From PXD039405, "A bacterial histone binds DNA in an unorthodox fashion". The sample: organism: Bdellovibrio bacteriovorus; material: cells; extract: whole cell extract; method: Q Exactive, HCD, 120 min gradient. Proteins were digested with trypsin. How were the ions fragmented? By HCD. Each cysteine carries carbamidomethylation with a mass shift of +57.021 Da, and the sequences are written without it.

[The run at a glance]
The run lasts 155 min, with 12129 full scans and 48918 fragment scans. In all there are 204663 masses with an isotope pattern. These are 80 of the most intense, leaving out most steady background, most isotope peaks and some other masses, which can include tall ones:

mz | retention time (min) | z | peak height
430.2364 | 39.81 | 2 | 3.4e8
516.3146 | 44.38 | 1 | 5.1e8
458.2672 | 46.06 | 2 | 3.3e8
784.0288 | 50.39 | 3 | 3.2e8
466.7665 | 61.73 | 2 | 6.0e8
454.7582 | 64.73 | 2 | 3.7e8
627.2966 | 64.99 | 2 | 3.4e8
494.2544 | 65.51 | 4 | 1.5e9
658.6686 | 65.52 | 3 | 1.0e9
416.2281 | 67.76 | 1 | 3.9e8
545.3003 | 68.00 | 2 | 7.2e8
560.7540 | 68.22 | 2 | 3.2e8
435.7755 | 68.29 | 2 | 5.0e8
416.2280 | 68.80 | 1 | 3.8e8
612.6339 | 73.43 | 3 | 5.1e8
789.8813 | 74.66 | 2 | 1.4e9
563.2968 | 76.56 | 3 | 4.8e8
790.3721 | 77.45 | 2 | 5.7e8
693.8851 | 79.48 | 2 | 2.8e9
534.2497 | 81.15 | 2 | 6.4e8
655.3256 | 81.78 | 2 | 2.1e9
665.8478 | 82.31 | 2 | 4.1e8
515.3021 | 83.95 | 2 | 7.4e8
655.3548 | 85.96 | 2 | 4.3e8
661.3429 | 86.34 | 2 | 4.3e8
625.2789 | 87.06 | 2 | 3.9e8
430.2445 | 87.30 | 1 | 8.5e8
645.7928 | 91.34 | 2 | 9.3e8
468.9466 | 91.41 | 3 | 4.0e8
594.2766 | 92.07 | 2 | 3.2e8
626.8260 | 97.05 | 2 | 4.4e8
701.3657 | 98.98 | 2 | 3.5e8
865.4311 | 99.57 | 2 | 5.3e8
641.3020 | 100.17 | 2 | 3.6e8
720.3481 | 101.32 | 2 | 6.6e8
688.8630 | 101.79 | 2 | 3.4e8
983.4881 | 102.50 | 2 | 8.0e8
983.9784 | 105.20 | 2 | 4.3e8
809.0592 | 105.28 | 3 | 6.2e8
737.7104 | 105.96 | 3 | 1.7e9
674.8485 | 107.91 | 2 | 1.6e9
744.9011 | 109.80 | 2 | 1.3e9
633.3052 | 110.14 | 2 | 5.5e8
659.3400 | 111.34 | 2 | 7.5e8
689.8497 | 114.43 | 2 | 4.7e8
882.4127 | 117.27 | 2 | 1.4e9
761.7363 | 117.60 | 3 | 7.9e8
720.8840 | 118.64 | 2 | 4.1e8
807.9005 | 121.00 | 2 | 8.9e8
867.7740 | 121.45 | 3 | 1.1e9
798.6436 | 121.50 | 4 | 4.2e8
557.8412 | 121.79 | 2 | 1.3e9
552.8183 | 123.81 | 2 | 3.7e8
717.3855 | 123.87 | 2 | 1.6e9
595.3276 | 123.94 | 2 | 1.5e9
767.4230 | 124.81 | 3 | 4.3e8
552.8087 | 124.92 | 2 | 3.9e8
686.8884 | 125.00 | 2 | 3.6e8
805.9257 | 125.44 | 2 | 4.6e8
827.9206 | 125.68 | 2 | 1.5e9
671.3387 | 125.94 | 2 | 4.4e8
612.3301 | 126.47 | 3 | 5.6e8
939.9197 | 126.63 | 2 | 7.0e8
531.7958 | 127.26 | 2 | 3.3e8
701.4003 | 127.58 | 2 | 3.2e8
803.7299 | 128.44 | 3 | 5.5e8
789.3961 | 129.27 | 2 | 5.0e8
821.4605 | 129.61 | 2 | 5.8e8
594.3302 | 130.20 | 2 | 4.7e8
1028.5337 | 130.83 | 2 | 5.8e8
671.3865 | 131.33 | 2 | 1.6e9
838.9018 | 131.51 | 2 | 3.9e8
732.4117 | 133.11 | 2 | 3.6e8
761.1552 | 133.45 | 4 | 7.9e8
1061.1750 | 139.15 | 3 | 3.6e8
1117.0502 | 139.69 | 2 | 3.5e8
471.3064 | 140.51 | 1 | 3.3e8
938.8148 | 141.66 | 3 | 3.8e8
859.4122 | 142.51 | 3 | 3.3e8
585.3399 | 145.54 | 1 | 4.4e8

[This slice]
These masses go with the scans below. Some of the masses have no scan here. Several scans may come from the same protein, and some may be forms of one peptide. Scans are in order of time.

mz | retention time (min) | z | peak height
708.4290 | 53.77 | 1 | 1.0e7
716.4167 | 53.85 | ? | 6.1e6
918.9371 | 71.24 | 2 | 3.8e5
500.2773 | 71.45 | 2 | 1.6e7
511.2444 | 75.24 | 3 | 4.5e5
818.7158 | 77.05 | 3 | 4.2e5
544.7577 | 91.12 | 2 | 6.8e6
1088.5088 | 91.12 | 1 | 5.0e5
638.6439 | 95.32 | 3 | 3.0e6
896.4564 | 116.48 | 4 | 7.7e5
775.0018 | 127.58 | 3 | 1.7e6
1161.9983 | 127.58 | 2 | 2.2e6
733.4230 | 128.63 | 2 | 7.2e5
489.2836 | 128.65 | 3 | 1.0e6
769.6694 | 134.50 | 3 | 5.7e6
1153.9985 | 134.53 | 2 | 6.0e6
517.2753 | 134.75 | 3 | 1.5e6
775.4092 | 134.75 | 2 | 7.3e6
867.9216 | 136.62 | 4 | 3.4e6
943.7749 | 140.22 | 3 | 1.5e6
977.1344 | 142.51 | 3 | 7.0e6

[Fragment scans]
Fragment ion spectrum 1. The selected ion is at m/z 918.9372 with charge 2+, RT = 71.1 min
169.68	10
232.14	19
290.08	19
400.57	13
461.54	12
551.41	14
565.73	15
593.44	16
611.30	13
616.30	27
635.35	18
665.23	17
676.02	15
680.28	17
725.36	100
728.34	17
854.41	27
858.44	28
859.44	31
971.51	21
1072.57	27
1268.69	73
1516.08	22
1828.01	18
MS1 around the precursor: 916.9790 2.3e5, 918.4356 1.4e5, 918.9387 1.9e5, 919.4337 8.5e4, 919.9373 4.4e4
Peaks accounted for:
232.14 y2
290.08 b2
616.30 y6
665.23 b5
858.44 y9
859.44 y9 isotope
971.51 y10
1072.57 y11
1268.69 y13
Peptide call: CEYDPVTLGGKPTADGR at M+1, confident
From: Glutamine--tRNA ligase (glnS, Q6MN89)

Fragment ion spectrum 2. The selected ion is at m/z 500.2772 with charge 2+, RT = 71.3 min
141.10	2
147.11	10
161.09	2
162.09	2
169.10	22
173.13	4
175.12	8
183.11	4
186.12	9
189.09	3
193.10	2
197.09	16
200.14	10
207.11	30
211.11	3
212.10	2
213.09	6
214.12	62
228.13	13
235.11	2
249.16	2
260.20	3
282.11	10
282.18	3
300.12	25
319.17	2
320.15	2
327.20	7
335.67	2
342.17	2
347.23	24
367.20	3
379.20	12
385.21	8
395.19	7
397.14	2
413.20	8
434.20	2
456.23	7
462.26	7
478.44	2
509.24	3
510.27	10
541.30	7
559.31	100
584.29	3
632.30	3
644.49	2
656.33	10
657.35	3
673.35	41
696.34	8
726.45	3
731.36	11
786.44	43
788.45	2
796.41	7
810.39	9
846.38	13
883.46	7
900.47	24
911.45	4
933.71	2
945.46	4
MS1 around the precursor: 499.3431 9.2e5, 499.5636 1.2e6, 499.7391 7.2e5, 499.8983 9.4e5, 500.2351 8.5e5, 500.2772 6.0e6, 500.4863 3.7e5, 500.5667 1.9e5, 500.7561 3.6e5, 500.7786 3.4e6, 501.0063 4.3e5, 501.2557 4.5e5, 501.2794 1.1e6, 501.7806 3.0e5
Peaks accounted for:
147.11 y1
186.12 a2
197.09 b2-NH3
200.14 int(NL-CO)
212.10 int(NP)
213.09 int(PD)
214.12 b2
228.13 int(NL)
260.20 y2
282.11 int(PDS-H2O)
300.12 int(PDS)
327.20 b3
342.17 int(NLN)
347.23 y3
385.21 y7-NH3^2
413.20 int(PDSL)
462.26 y4
541.30 y5-H2O
559.31 y5
656.33 y6-NH3
673.35 y6
786.44 y7
883.46 y8-NH3
900.47 y8
Peptide call: VNLNPDSLK, confident
From: Glutamine--tRNA ligase (glnS, Q6MN89)

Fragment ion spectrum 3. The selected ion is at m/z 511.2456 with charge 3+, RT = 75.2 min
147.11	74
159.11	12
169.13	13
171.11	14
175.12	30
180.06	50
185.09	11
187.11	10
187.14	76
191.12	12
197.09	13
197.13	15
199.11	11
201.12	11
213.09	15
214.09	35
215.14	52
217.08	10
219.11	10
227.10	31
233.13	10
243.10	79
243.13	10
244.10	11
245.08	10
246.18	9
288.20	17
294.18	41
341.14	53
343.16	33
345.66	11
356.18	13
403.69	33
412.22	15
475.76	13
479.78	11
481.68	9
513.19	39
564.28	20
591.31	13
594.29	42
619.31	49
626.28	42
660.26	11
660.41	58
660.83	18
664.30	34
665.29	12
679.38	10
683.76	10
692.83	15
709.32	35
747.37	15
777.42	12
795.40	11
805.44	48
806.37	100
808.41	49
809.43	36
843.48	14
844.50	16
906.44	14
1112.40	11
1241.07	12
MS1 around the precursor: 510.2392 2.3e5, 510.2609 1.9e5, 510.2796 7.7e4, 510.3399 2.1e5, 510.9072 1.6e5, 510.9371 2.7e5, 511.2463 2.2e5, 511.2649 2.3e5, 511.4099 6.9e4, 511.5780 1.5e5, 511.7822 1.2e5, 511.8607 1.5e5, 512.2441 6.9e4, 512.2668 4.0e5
Peaks accounted for:
147.11 y1
171.11 b2
294.18 y2
341.14 int(PEN)
343.16 int(ENV)
403.69 y7^2
513.19 int(PDGQD)
594.29 y5
626.28 b6
660.26 int(PDGQDF)
709.32 y6
806.37 y7
Peptide call: VADPENVPDGQDFK at M+1, probable
From: Glutamine--tRNA ligase (glnS, Q6MN89)

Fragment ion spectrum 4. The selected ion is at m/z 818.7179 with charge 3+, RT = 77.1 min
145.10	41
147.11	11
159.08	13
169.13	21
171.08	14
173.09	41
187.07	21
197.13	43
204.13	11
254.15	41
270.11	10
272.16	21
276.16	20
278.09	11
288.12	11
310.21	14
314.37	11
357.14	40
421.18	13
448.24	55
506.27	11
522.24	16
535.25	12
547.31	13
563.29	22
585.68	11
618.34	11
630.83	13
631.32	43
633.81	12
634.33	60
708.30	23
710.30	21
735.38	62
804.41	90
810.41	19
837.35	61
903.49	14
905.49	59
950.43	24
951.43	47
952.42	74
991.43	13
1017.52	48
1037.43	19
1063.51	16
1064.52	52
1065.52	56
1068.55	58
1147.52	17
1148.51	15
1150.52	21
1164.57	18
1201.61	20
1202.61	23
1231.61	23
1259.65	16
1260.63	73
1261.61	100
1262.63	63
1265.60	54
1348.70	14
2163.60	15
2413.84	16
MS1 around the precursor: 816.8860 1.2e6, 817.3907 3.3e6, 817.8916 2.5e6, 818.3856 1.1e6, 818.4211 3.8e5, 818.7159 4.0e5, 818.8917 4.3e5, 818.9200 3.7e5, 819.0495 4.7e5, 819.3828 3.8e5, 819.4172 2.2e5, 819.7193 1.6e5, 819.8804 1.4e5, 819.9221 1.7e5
Peaks accounted for: no assignments
Peptide call: no confident match

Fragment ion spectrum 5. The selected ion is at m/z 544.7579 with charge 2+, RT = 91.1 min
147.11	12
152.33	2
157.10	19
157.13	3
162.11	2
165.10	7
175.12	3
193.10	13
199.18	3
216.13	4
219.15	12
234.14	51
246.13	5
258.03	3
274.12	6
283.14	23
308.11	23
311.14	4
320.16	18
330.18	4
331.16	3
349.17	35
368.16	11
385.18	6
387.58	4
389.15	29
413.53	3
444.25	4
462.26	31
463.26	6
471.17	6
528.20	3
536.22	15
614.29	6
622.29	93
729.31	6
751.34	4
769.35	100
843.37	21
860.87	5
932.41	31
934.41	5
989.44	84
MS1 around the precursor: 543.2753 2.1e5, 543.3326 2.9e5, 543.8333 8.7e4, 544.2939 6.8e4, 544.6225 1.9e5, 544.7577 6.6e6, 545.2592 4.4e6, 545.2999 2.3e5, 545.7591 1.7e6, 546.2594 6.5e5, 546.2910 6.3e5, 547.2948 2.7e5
Peaks accounted for:
147.11 y1
157.10 b2
216.13 y2-H2O
234.14 y2
246.13 int(CL-CO)
274.12 int(CL)
283.14 int(YF-CO)
308.11 int(FC)
311.14 int(YF)
320.16 b3
331.16 y3-H2O
349.17 y3
368.16 int(GYF)
385.18 y6^2
389.15 int(CLD)
444.25 y4-H2O
462.26 y4
471.17 int(YFC)
536.22 int(FCLD)
622.29 y5
751.34 y6-H2O
769.35 y6
932.41 y7
989.44 y8
Peptide call: VGYFCLDSK, confident
From: Glutamine--tRNA ligase (glnS, Q6MN89)

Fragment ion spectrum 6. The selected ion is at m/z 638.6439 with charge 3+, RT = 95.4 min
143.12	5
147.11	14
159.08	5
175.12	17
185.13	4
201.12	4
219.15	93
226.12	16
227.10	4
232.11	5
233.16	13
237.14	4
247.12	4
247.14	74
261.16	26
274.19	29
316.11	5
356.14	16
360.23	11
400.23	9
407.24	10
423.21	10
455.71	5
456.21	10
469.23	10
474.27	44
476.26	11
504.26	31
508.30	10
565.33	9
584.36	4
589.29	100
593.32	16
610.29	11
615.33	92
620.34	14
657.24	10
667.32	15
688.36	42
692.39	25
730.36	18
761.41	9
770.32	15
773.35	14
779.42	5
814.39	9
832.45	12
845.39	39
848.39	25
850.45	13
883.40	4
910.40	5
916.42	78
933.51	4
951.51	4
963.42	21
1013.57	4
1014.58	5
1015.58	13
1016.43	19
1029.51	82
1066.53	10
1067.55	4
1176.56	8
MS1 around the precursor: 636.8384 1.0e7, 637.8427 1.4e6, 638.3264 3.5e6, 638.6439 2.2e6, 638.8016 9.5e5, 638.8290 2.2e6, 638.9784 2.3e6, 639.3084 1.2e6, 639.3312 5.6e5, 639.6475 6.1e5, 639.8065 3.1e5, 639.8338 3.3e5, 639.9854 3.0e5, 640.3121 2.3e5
Peaks accounted for:
143.12 a2
175.12 y1
274.19 y2
316.11 int(DAE)
407.24 b4
423.21 int(VHW)
474.27 y4
565.33 a5
589.29 y5
593.32 b5
688.36 y6
692.39 b6
761.41 b7-H2O
779.42 b7
832.45 b8-H2O
848.39 y7
850.45 b8
951.51 b9
963.42 y8
1066.53 b10
Peptide call: GIVHWVSATDCVDAEVR, confident
From: Glutamine--tRNA ligase (glnS, Q6MN89)

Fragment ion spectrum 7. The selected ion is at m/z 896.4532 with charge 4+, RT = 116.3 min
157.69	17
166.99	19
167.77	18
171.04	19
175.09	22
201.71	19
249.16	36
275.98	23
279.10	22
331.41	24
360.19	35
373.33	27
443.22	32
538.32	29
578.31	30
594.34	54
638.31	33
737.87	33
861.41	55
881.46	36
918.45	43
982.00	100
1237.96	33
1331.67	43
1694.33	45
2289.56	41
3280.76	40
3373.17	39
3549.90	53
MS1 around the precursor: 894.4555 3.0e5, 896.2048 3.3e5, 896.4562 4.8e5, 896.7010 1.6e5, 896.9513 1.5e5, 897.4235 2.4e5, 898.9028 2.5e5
Peaks accounted for: no assignments
Peptide call: not identified

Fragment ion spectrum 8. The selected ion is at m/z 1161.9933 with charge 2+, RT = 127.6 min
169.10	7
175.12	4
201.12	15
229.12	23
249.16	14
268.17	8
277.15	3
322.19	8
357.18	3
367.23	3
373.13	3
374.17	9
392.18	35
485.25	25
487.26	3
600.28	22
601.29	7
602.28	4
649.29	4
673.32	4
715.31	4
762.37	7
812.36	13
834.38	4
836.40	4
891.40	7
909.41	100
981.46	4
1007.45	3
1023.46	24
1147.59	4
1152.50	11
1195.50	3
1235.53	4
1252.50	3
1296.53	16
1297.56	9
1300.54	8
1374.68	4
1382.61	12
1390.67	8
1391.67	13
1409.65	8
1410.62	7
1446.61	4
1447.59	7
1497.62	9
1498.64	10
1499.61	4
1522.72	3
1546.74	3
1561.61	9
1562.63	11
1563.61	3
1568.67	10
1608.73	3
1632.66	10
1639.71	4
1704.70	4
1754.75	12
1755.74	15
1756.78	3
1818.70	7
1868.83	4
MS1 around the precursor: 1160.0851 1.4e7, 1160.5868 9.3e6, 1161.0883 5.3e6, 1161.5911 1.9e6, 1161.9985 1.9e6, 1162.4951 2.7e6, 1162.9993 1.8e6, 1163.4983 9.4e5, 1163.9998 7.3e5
Peaks accounted for:
175.12 y1
201.12 a2
229.12 b2
249.16 int(YI-CO)
277.15 int(YI)
322.19 y2
373.13 int(DAAD)
374.17 b3-H2O
392.18 b3
485.25 y3
487.26 b4-H2O
600.28 y4
602.28 b5-H2O
673.32 b6-H2O
715.31 y5
762.37 b7
812.36 y6
891.40 y7-H2O
909.41 y7
1023.46 y8
1152.50 y9
1235.53 y10-CH4SO
1300.54 b11
1382.61 y11-CH4SO
1446.61 y11
1497.62 y12-CH4SO
1498.64 y12-CH4SO isotope
1561.61 y12
1568.67 y13-CH4SO
1632.66 y13
Peptide call: EVYIDAADFM(ox)ENPPDDYFR, confident
From: Glutamine--tRNA ligase (glnS, Q6MN89)

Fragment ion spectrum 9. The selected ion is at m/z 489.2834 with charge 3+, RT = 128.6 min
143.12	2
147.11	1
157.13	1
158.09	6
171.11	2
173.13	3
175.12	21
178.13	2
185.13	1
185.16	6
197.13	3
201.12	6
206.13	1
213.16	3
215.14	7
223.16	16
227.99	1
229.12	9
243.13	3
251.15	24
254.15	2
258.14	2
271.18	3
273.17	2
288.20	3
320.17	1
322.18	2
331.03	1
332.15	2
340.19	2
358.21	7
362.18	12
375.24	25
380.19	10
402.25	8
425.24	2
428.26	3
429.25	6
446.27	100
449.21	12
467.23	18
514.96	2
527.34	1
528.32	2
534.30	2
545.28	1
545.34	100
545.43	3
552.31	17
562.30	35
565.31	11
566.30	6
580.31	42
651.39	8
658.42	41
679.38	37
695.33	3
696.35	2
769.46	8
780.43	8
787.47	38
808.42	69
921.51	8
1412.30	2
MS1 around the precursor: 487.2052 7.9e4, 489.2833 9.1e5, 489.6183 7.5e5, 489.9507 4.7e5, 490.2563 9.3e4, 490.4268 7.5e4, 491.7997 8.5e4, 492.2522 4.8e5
Peaks accounted for:
143.12 int(VA-CO)
158.09 y1-NH3
171.11 int(VA)
173.13 int(SL-CO)
175.12 y1
185.16 int(LV-CO)
201.12 int(SL)
213.16 int(LV)
215.14 int(IE-CO)
223.16 a2
229.12 int(VE)
243.13 int(IE)
251.15 b2
258.14 int(VAS)
271.18 y2-NH3
273.17 y5^2
288.20 y2
340.19 b6^2
358.21 y3-NH3
362.18 b3-H2O
375.24 y3
380.19 b3
428.26 y4-H2O
429.25 y4-NH3
446.27 y4
449.21 b4-H2O
467.23 b4
528.32 y5-NH3
545.34 y5
552.31 a5
562.30 b5-H2O
580.31 b5
651.39 a6
658.42 y6
679.38 b6
769.46 y7-H2O
780.43 a7
787.47 y7
808.42 b7
921.51 b8
Peptide call: HIESLVEIVASLR, confident
From: Tetrapyrrole methylase family protein/MazG family protein (Bd1485, Q6MMY5)

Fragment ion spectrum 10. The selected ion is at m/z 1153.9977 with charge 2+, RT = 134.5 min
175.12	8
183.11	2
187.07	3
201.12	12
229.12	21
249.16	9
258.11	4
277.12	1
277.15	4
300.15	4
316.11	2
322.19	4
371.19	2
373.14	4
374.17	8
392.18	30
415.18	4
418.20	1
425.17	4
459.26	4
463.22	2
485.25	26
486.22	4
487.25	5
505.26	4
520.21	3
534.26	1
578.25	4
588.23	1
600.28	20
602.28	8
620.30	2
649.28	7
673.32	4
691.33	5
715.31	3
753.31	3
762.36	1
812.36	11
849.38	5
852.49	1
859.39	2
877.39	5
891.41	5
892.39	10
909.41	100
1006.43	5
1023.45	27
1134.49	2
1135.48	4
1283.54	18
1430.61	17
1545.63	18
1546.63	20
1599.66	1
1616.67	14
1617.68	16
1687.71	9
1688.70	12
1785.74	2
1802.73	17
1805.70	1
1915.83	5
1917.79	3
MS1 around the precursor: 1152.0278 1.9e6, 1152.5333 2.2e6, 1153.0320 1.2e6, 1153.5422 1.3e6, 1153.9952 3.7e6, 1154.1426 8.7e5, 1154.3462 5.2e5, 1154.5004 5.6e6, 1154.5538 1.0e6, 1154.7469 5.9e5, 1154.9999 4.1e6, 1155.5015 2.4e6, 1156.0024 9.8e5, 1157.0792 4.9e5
Relative to scan 8, the neutral mass is about 15.99 Da lighter. The peaks in common include scan 8's y1, y2, y3, y4, y5, y6, y7 and y8. Moved by the same mass: scan 8's y11 to 1430.61, y12 to 1545.63, y13 to 1616.67.
Peaks accounted for:
175.12 y1
187.07 int(DA)
201.12 a2
229.12 b2
249.16 int(YI-CO)
258.11 int(DAA)
277.15 int(YI)
300.15 int(IDA)
322.19 y2
371.19 int(IDAA)
373.14 int(DAAD)
374.17 b3-H2O
392.18 b3
425.17 int(PPDD)
463.22 int(YIDA)
485.25 y3
487.25 b4-H2O
505.26 b4
588.23 int(PPDDY)
600.28 y4
602.28 b5-H2O
620.30 b5
673.32 b6-H2O
691.33 b6
715.31 y5
762.36 b7
812.36 y6
859.39 b8-H2O
877.39 b8
892.39 y7-NH3
909.41 y7
1006.43 y8-NH3
1023.45 y8
1134.49 y9-H2O
1283.54 y10
1430.61 y11
1545.63 y12
1546.63 y12 isotope
1599.66 y13-NH3
1616.67 y13
1617.68 y13 isotope
1687.71 y14
1688.70 y14 isotope
1802.73 y15
1915.83 y16
Peptide call: EVYIDAADFMENPPDDYFR, confident
From: Glutamine--tRNA ligase (glnS, Q6MN89)

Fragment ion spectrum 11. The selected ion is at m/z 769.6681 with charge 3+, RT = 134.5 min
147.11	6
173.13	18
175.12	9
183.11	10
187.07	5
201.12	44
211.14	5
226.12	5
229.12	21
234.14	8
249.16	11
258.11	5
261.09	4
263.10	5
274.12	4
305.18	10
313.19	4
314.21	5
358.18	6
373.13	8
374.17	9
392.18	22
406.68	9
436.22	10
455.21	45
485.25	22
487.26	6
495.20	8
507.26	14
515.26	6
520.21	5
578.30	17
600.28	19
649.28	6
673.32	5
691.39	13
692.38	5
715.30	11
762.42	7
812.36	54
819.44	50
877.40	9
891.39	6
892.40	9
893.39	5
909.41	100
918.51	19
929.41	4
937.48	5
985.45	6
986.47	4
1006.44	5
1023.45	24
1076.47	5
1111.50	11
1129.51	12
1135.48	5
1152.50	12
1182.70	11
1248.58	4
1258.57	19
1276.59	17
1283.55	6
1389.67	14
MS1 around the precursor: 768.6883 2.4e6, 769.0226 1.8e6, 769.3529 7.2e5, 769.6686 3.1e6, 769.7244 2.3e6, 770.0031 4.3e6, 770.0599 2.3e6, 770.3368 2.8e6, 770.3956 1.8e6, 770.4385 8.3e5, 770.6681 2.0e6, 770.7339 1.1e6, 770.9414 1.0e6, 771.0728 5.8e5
Same neutral mass as scan 10, at another charge and at about the same time. The peaks in common include that scan's b3, b8, y1, y3, y4, y6, y7 and y8.
Peaks accounted for:
175.12 y1
187.07 int(DA)
201.12 a2
229.12 b2
258.11 int(DAA)
261.09 int(ME)
263.10 int(DF)
373.13 int(DAAD)
374.17 b3-H2O
392.18 b3
406.68 y6^2
455.21 y7^2
485.25 y3
487.26 b4-H2O
600.28 y4
673.32 b6-H2O
812.36 y6
877.40 b8
909.41 y7
1023.45 y8
1152.50 y9
Peptide call: EVYIDAADFMENPPDDYFR, confident
From: Glutamine--tRNA ligase (glnS, Q6MN89)

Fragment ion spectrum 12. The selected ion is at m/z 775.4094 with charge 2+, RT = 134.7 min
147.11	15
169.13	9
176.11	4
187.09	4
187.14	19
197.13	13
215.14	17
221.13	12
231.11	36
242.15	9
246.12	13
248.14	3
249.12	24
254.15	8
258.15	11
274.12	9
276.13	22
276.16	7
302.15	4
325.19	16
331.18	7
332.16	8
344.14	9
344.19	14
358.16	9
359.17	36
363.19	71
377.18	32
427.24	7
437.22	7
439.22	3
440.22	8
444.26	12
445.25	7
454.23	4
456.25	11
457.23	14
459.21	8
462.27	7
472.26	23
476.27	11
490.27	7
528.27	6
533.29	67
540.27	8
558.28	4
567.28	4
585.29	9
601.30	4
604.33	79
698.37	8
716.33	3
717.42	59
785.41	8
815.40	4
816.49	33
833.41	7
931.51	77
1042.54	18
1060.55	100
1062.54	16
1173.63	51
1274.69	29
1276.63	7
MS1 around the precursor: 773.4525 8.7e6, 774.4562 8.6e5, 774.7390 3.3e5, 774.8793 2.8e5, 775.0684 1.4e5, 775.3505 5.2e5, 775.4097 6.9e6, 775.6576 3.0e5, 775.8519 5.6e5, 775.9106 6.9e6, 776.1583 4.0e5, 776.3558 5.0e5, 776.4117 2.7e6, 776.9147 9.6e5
Peaks accounted for:
147.11 y1
187.14 int(TL-CO)
197.13 int(TL-H2O)
215.14 int(TL)
221.13 int(FT-CO)
231.11 int(FT-H2O)
242.15 int(IAG)
248.14 a3
249.12 int(FT)
258.15 y2-H2O
276.13 b3
276.16 y2
344.14 int(EDV)
358.16 int(LED)
359.17 b4-H2O
363.19 y3
377.18 b4
457.23 int(LEDV)
459.21 int(TLED)
462.27 a5
472.26 b5-H2O
476.27 y4
490.27 b5
533.29 y5
601.30 b6-H2O
604.33 y6
716.33 b7-H2O
717.42 y7
815.40 b8-H2O
816.49 y8
833.41 b8
931.51 y9
1042.54 y10-H2O
1060.55 y10
1173.63 y11
Peptide call: GAFTLEDVIAGISEK, confident
From: Tetrapyrrole methylase family protein/MazG family protein (Bd1485, Q6MMY5)

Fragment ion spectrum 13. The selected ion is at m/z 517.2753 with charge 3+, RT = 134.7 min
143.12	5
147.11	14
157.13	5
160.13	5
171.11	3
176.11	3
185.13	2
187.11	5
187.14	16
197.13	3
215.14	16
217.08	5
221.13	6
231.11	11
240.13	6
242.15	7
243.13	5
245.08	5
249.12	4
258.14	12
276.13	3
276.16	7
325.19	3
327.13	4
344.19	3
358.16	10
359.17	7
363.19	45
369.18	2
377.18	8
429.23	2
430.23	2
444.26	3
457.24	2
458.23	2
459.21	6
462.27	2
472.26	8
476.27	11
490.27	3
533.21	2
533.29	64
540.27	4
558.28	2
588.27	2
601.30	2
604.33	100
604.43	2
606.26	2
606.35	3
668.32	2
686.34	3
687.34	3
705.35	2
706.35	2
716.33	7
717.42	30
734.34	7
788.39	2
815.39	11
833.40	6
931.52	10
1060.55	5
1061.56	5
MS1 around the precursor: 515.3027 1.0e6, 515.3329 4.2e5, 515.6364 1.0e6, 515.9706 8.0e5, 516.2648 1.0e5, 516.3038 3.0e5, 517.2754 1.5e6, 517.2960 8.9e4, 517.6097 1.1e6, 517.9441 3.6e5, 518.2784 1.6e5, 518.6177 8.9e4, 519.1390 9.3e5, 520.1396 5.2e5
The same neutral mass as scan 12, in a different charge state and at about the same time. Shared peaks include scan 12's y2, y3, y4, y5, y6, y7, y9 and y10.
Peaks accounted for:
143.12 int(GI-CO)
147.11 y1
157.13 int(IA-CO)
171.11 int(GI)
185.13 int(IA)
187.14 int(TL-CO)
197.13 int(TL-H2O)
215.14 int(TL)
217.08 int(SE)
221.13 int(FT-CO)
231.11 int(FT-H2O)
242.15 int(IAG)
243.13 int(LE)
245.08 int(ED)
249.12 int(FT)
258.14 y2-H2O
276.13 b3
276.16 y2
358.16 int(LED)
359.17 b4-H2O
363.19 y3
377.18 b4
462.27 a5
472.26 b5-H2O
476.27 y4
490.27 b5
533.29 y5
601.30 b6-H2O
604.33 y6
716.33 b7-H2O
717.42 y7
734.34 b7
815.39 b8-H2O
833.40 b8
931.52 y9
1060.55 y10
1061.56 y10 isotope
Peptide call: GAFTLEDVIAGISEK, confident
From: Tetrapyrrole methylase family protein/MazG family protein (Bd1485, Q6MMY5)

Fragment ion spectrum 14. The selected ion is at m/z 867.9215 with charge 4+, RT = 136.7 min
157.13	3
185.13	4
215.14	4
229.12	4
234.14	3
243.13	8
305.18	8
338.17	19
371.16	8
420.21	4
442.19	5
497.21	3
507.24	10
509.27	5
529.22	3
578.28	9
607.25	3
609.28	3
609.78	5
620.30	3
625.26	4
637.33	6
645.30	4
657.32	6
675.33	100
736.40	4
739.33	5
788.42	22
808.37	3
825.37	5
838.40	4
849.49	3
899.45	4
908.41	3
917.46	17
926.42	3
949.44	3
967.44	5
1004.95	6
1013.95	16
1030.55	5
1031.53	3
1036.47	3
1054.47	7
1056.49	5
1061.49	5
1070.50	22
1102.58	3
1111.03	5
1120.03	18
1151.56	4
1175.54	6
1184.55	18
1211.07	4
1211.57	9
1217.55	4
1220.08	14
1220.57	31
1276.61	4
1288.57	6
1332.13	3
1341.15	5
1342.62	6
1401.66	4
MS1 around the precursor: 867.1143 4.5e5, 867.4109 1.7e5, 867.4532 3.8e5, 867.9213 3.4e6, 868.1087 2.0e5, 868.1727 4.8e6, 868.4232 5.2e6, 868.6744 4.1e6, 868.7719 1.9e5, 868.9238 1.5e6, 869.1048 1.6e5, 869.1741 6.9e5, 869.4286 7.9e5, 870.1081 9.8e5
Peaks accounted for:
157.13 int(AI-CO)
185.13 int(AI)
215.14 int(LT)
229.12 int(VE)
234.14 y2
243.13 int(IE)
305.18 y3
338.17 y7^2
371.16 int(PASD)
420.21 y4
442.19 int(PASDA)
507.24 y5
529.22 int(PASDAS)
578.28 y6
607.25 b5-H2O
609.28 b10^2
609.78 b10^2 isotope
625.26 b5
657.32 y7-H2O
675.33 y7
788.42 y8
825.37 b7
899.45 y9-H2O
908.41 b8-H2O
917.46 y9
926.42 b8
949.44 b16^2
1004.95 b17-H2O^2
1013.95 b17^2
1030.55 y10
1036.47 b9-H2O
1054.47 b9
1061.49 b18-H2O^2
1070.50 b18^2
1111.03 b19-H2O^2
1120.03 b19^2
1175.54 b20-H2O^2
1184.55 b20^2
1211.07 b21-H2O^2
1211.57 b21-NH3^2
1217.55 b10
1220.08 b21^2
1276.61 b22^2
1288.57 b11
1332.13 b23-H2O^2
1401.66 b12
Peptide call: EQTHESLTQYAIEETHELVEALELPASDASK, confident
From: Tetrapyrrole methylase family protein/MazG family protein (Bd1485, Q6MMY5)

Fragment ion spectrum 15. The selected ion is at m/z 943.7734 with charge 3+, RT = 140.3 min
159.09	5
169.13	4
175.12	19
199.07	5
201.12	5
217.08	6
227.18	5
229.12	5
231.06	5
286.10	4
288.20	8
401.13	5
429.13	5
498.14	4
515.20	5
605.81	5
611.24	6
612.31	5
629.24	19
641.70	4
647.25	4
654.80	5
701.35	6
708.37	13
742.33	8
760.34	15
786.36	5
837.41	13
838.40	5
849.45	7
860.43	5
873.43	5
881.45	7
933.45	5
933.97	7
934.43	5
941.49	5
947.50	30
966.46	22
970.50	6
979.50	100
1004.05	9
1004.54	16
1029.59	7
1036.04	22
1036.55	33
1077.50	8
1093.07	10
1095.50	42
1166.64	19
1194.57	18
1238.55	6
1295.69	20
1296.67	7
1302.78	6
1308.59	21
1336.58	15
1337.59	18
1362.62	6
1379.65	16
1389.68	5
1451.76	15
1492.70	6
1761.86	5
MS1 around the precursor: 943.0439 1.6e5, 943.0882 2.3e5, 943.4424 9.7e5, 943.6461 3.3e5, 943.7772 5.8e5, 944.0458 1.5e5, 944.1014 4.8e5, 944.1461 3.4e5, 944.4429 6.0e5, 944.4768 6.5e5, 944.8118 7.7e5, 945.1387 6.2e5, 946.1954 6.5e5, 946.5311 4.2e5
Peaks accounted for:
159.09 imm. W
175.12 y1
288.20 y2
654.80 y10^2
708.37 y5
837.41 y6
873.43 y15-H2O^2
934.43 b7
966.46 y7
1077.50 y8-H2O
1095.50 y8
1194.57 y9
1308.59 y10
1336.58 b11
1337.59 b11 isotope
1362.62 y11-NH3
1379.65 y11
1492.70 y12
Peptide call: LKFDWEDMDGVLANVEEEYQELR at M+1, confident
From: Tetrapyrrole methylase family protein/MazG family protein (Bd1485, Q6MMY5)

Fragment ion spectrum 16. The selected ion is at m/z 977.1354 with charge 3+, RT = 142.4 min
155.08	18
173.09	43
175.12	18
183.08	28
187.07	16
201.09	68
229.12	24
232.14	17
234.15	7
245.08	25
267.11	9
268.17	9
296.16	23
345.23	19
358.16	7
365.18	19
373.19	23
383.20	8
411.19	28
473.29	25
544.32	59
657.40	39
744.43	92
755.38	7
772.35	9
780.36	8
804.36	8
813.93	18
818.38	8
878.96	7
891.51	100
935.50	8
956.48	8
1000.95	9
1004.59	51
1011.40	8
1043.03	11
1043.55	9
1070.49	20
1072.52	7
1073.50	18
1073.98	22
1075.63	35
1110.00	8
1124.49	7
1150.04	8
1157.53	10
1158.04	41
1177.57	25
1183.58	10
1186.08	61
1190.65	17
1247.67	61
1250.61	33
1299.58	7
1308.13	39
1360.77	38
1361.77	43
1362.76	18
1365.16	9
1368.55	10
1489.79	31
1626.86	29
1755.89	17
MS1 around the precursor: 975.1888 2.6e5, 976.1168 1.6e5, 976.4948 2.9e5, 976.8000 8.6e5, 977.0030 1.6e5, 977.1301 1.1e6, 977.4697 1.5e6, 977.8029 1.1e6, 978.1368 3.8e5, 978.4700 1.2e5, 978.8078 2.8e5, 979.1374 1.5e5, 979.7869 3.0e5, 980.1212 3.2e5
Peaks accounted for:
173.09 a2
175.12 y1
183.08 b2-H2O
187.07 int(EG)
201.09 b2
229.12 int(LD)
232.14 y2
245.08 int(DE)
267.11 int(EH)
296.16 b3-H2O
345.23 y3
358.16 int(LDE)
411.19 b4-H2O
473.29 y4
544.32 y5
657.40 y6
744.43 y7
813.93 y15^2
891.51 y8
1004.59 y9
1043.03 y19^2
1075.63 y10
1177.57 y22-NH3^2
1186.08 y22^2
1190.65 y11
1247.67 y12
1250.61 y23^2
1299.58 y24-NH3^2
1308.13 y24^2
1360.77 y13
1361.77 y13 isotope
1489.79 y14
1626.86 y15
1755.89 y16
Peptide call: EALDEGNDSEIEHELGDALFSLAQLGR at M+1, confident
From: Tetrapyrrole methylase family protein/MazG family protein (Bd1485, Q6MMY5)

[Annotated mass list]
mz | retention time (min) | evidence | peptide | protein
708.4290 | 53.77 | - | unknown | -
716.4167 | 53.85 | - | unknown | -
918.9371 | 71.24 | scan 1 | CEYDPVTLGGKPTADGR at M+1 | glnS
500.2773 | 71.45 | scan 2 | VNLNPDSLK | glnS
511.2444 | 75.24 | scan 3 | VADPENVPDGQDFK at M+1 | glnS
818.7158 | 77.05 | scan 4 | unknown | -
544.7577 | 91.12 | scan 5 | VGYFCLDSK | glnS
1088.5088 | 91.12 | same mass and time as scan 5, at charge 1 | VGYFCLDSK | glnS
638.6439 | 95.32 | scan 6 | GIVHWVSATDCVDAEVR | glnS
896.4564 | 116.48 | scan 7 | unknown | -
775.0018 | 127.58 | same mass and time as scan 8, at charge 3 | EVYIDAADFM(ox)ENPPDDYFR | glnS
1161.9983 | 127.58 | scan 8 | EVYIDAADFM(ox)ENPPDDYFR | glnS
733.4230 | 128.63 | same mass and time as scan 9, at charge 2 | HIESLVEIVASLR | Tetrapyrrole methylase family protein/MazG family protein (Q6MMY5)
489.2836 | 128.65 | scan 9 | HIESLVEIVASLR | Tetrapyrrole methylase family protein/MazG family protein (Q6MMY5)
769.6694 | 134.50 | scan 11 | EVYIDAADFMENPPDDYFR | glnS
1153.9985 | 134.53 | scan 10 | EVYIDAADFMENPPDDYFR | glnS
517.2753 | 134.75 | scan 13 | GAFTLEDVIAGISEK | Tetrapyrrole methylase family protein/MazG family protein (Q6MMY5)
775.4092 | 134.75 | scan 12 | GAFTLEDVIAGISEK | Tetrapyrrole methylase family protein/MazG family protein (Q6MMY5)
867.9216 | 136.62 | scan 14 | EQTHESLTQYAIEETHELVEALELPASDASK | Tetrapyrrole methylase family protein/MazG family protein (Q6MMY5)
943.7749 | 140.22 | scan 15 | LKFDWEDMDGVLANVEEEYQELR at M+1 | Tetrapyrrole methylase family protein/MazG family protein (Q6MMY5)
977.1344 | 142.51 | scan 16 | EALDEGNDSEIEHELGDALFSLAQLGR at M+1 | Tetrapyrrole methylase family protein/MazG family protein (Q6MMY5)

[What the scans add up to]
- Scans 1, 2, 3, 5, 6, 8, 10 and 11: 6 peptides of Glutamine--tRNA ligase (glnS, Q6MN89). These scans cover residues 395-413, 446-462, 466-482, 490-512 and 537-545 of its 564 residues.
- Scans 9, 12, 13, 14, 15 and 16: 5 peptides of Tetrapyrrole methylase family protein/MazG family protein (Bd1485, Q6MMY5). These scans cover residues 32-44, 54-84, 110-124 and 188-237 of its 294 residues.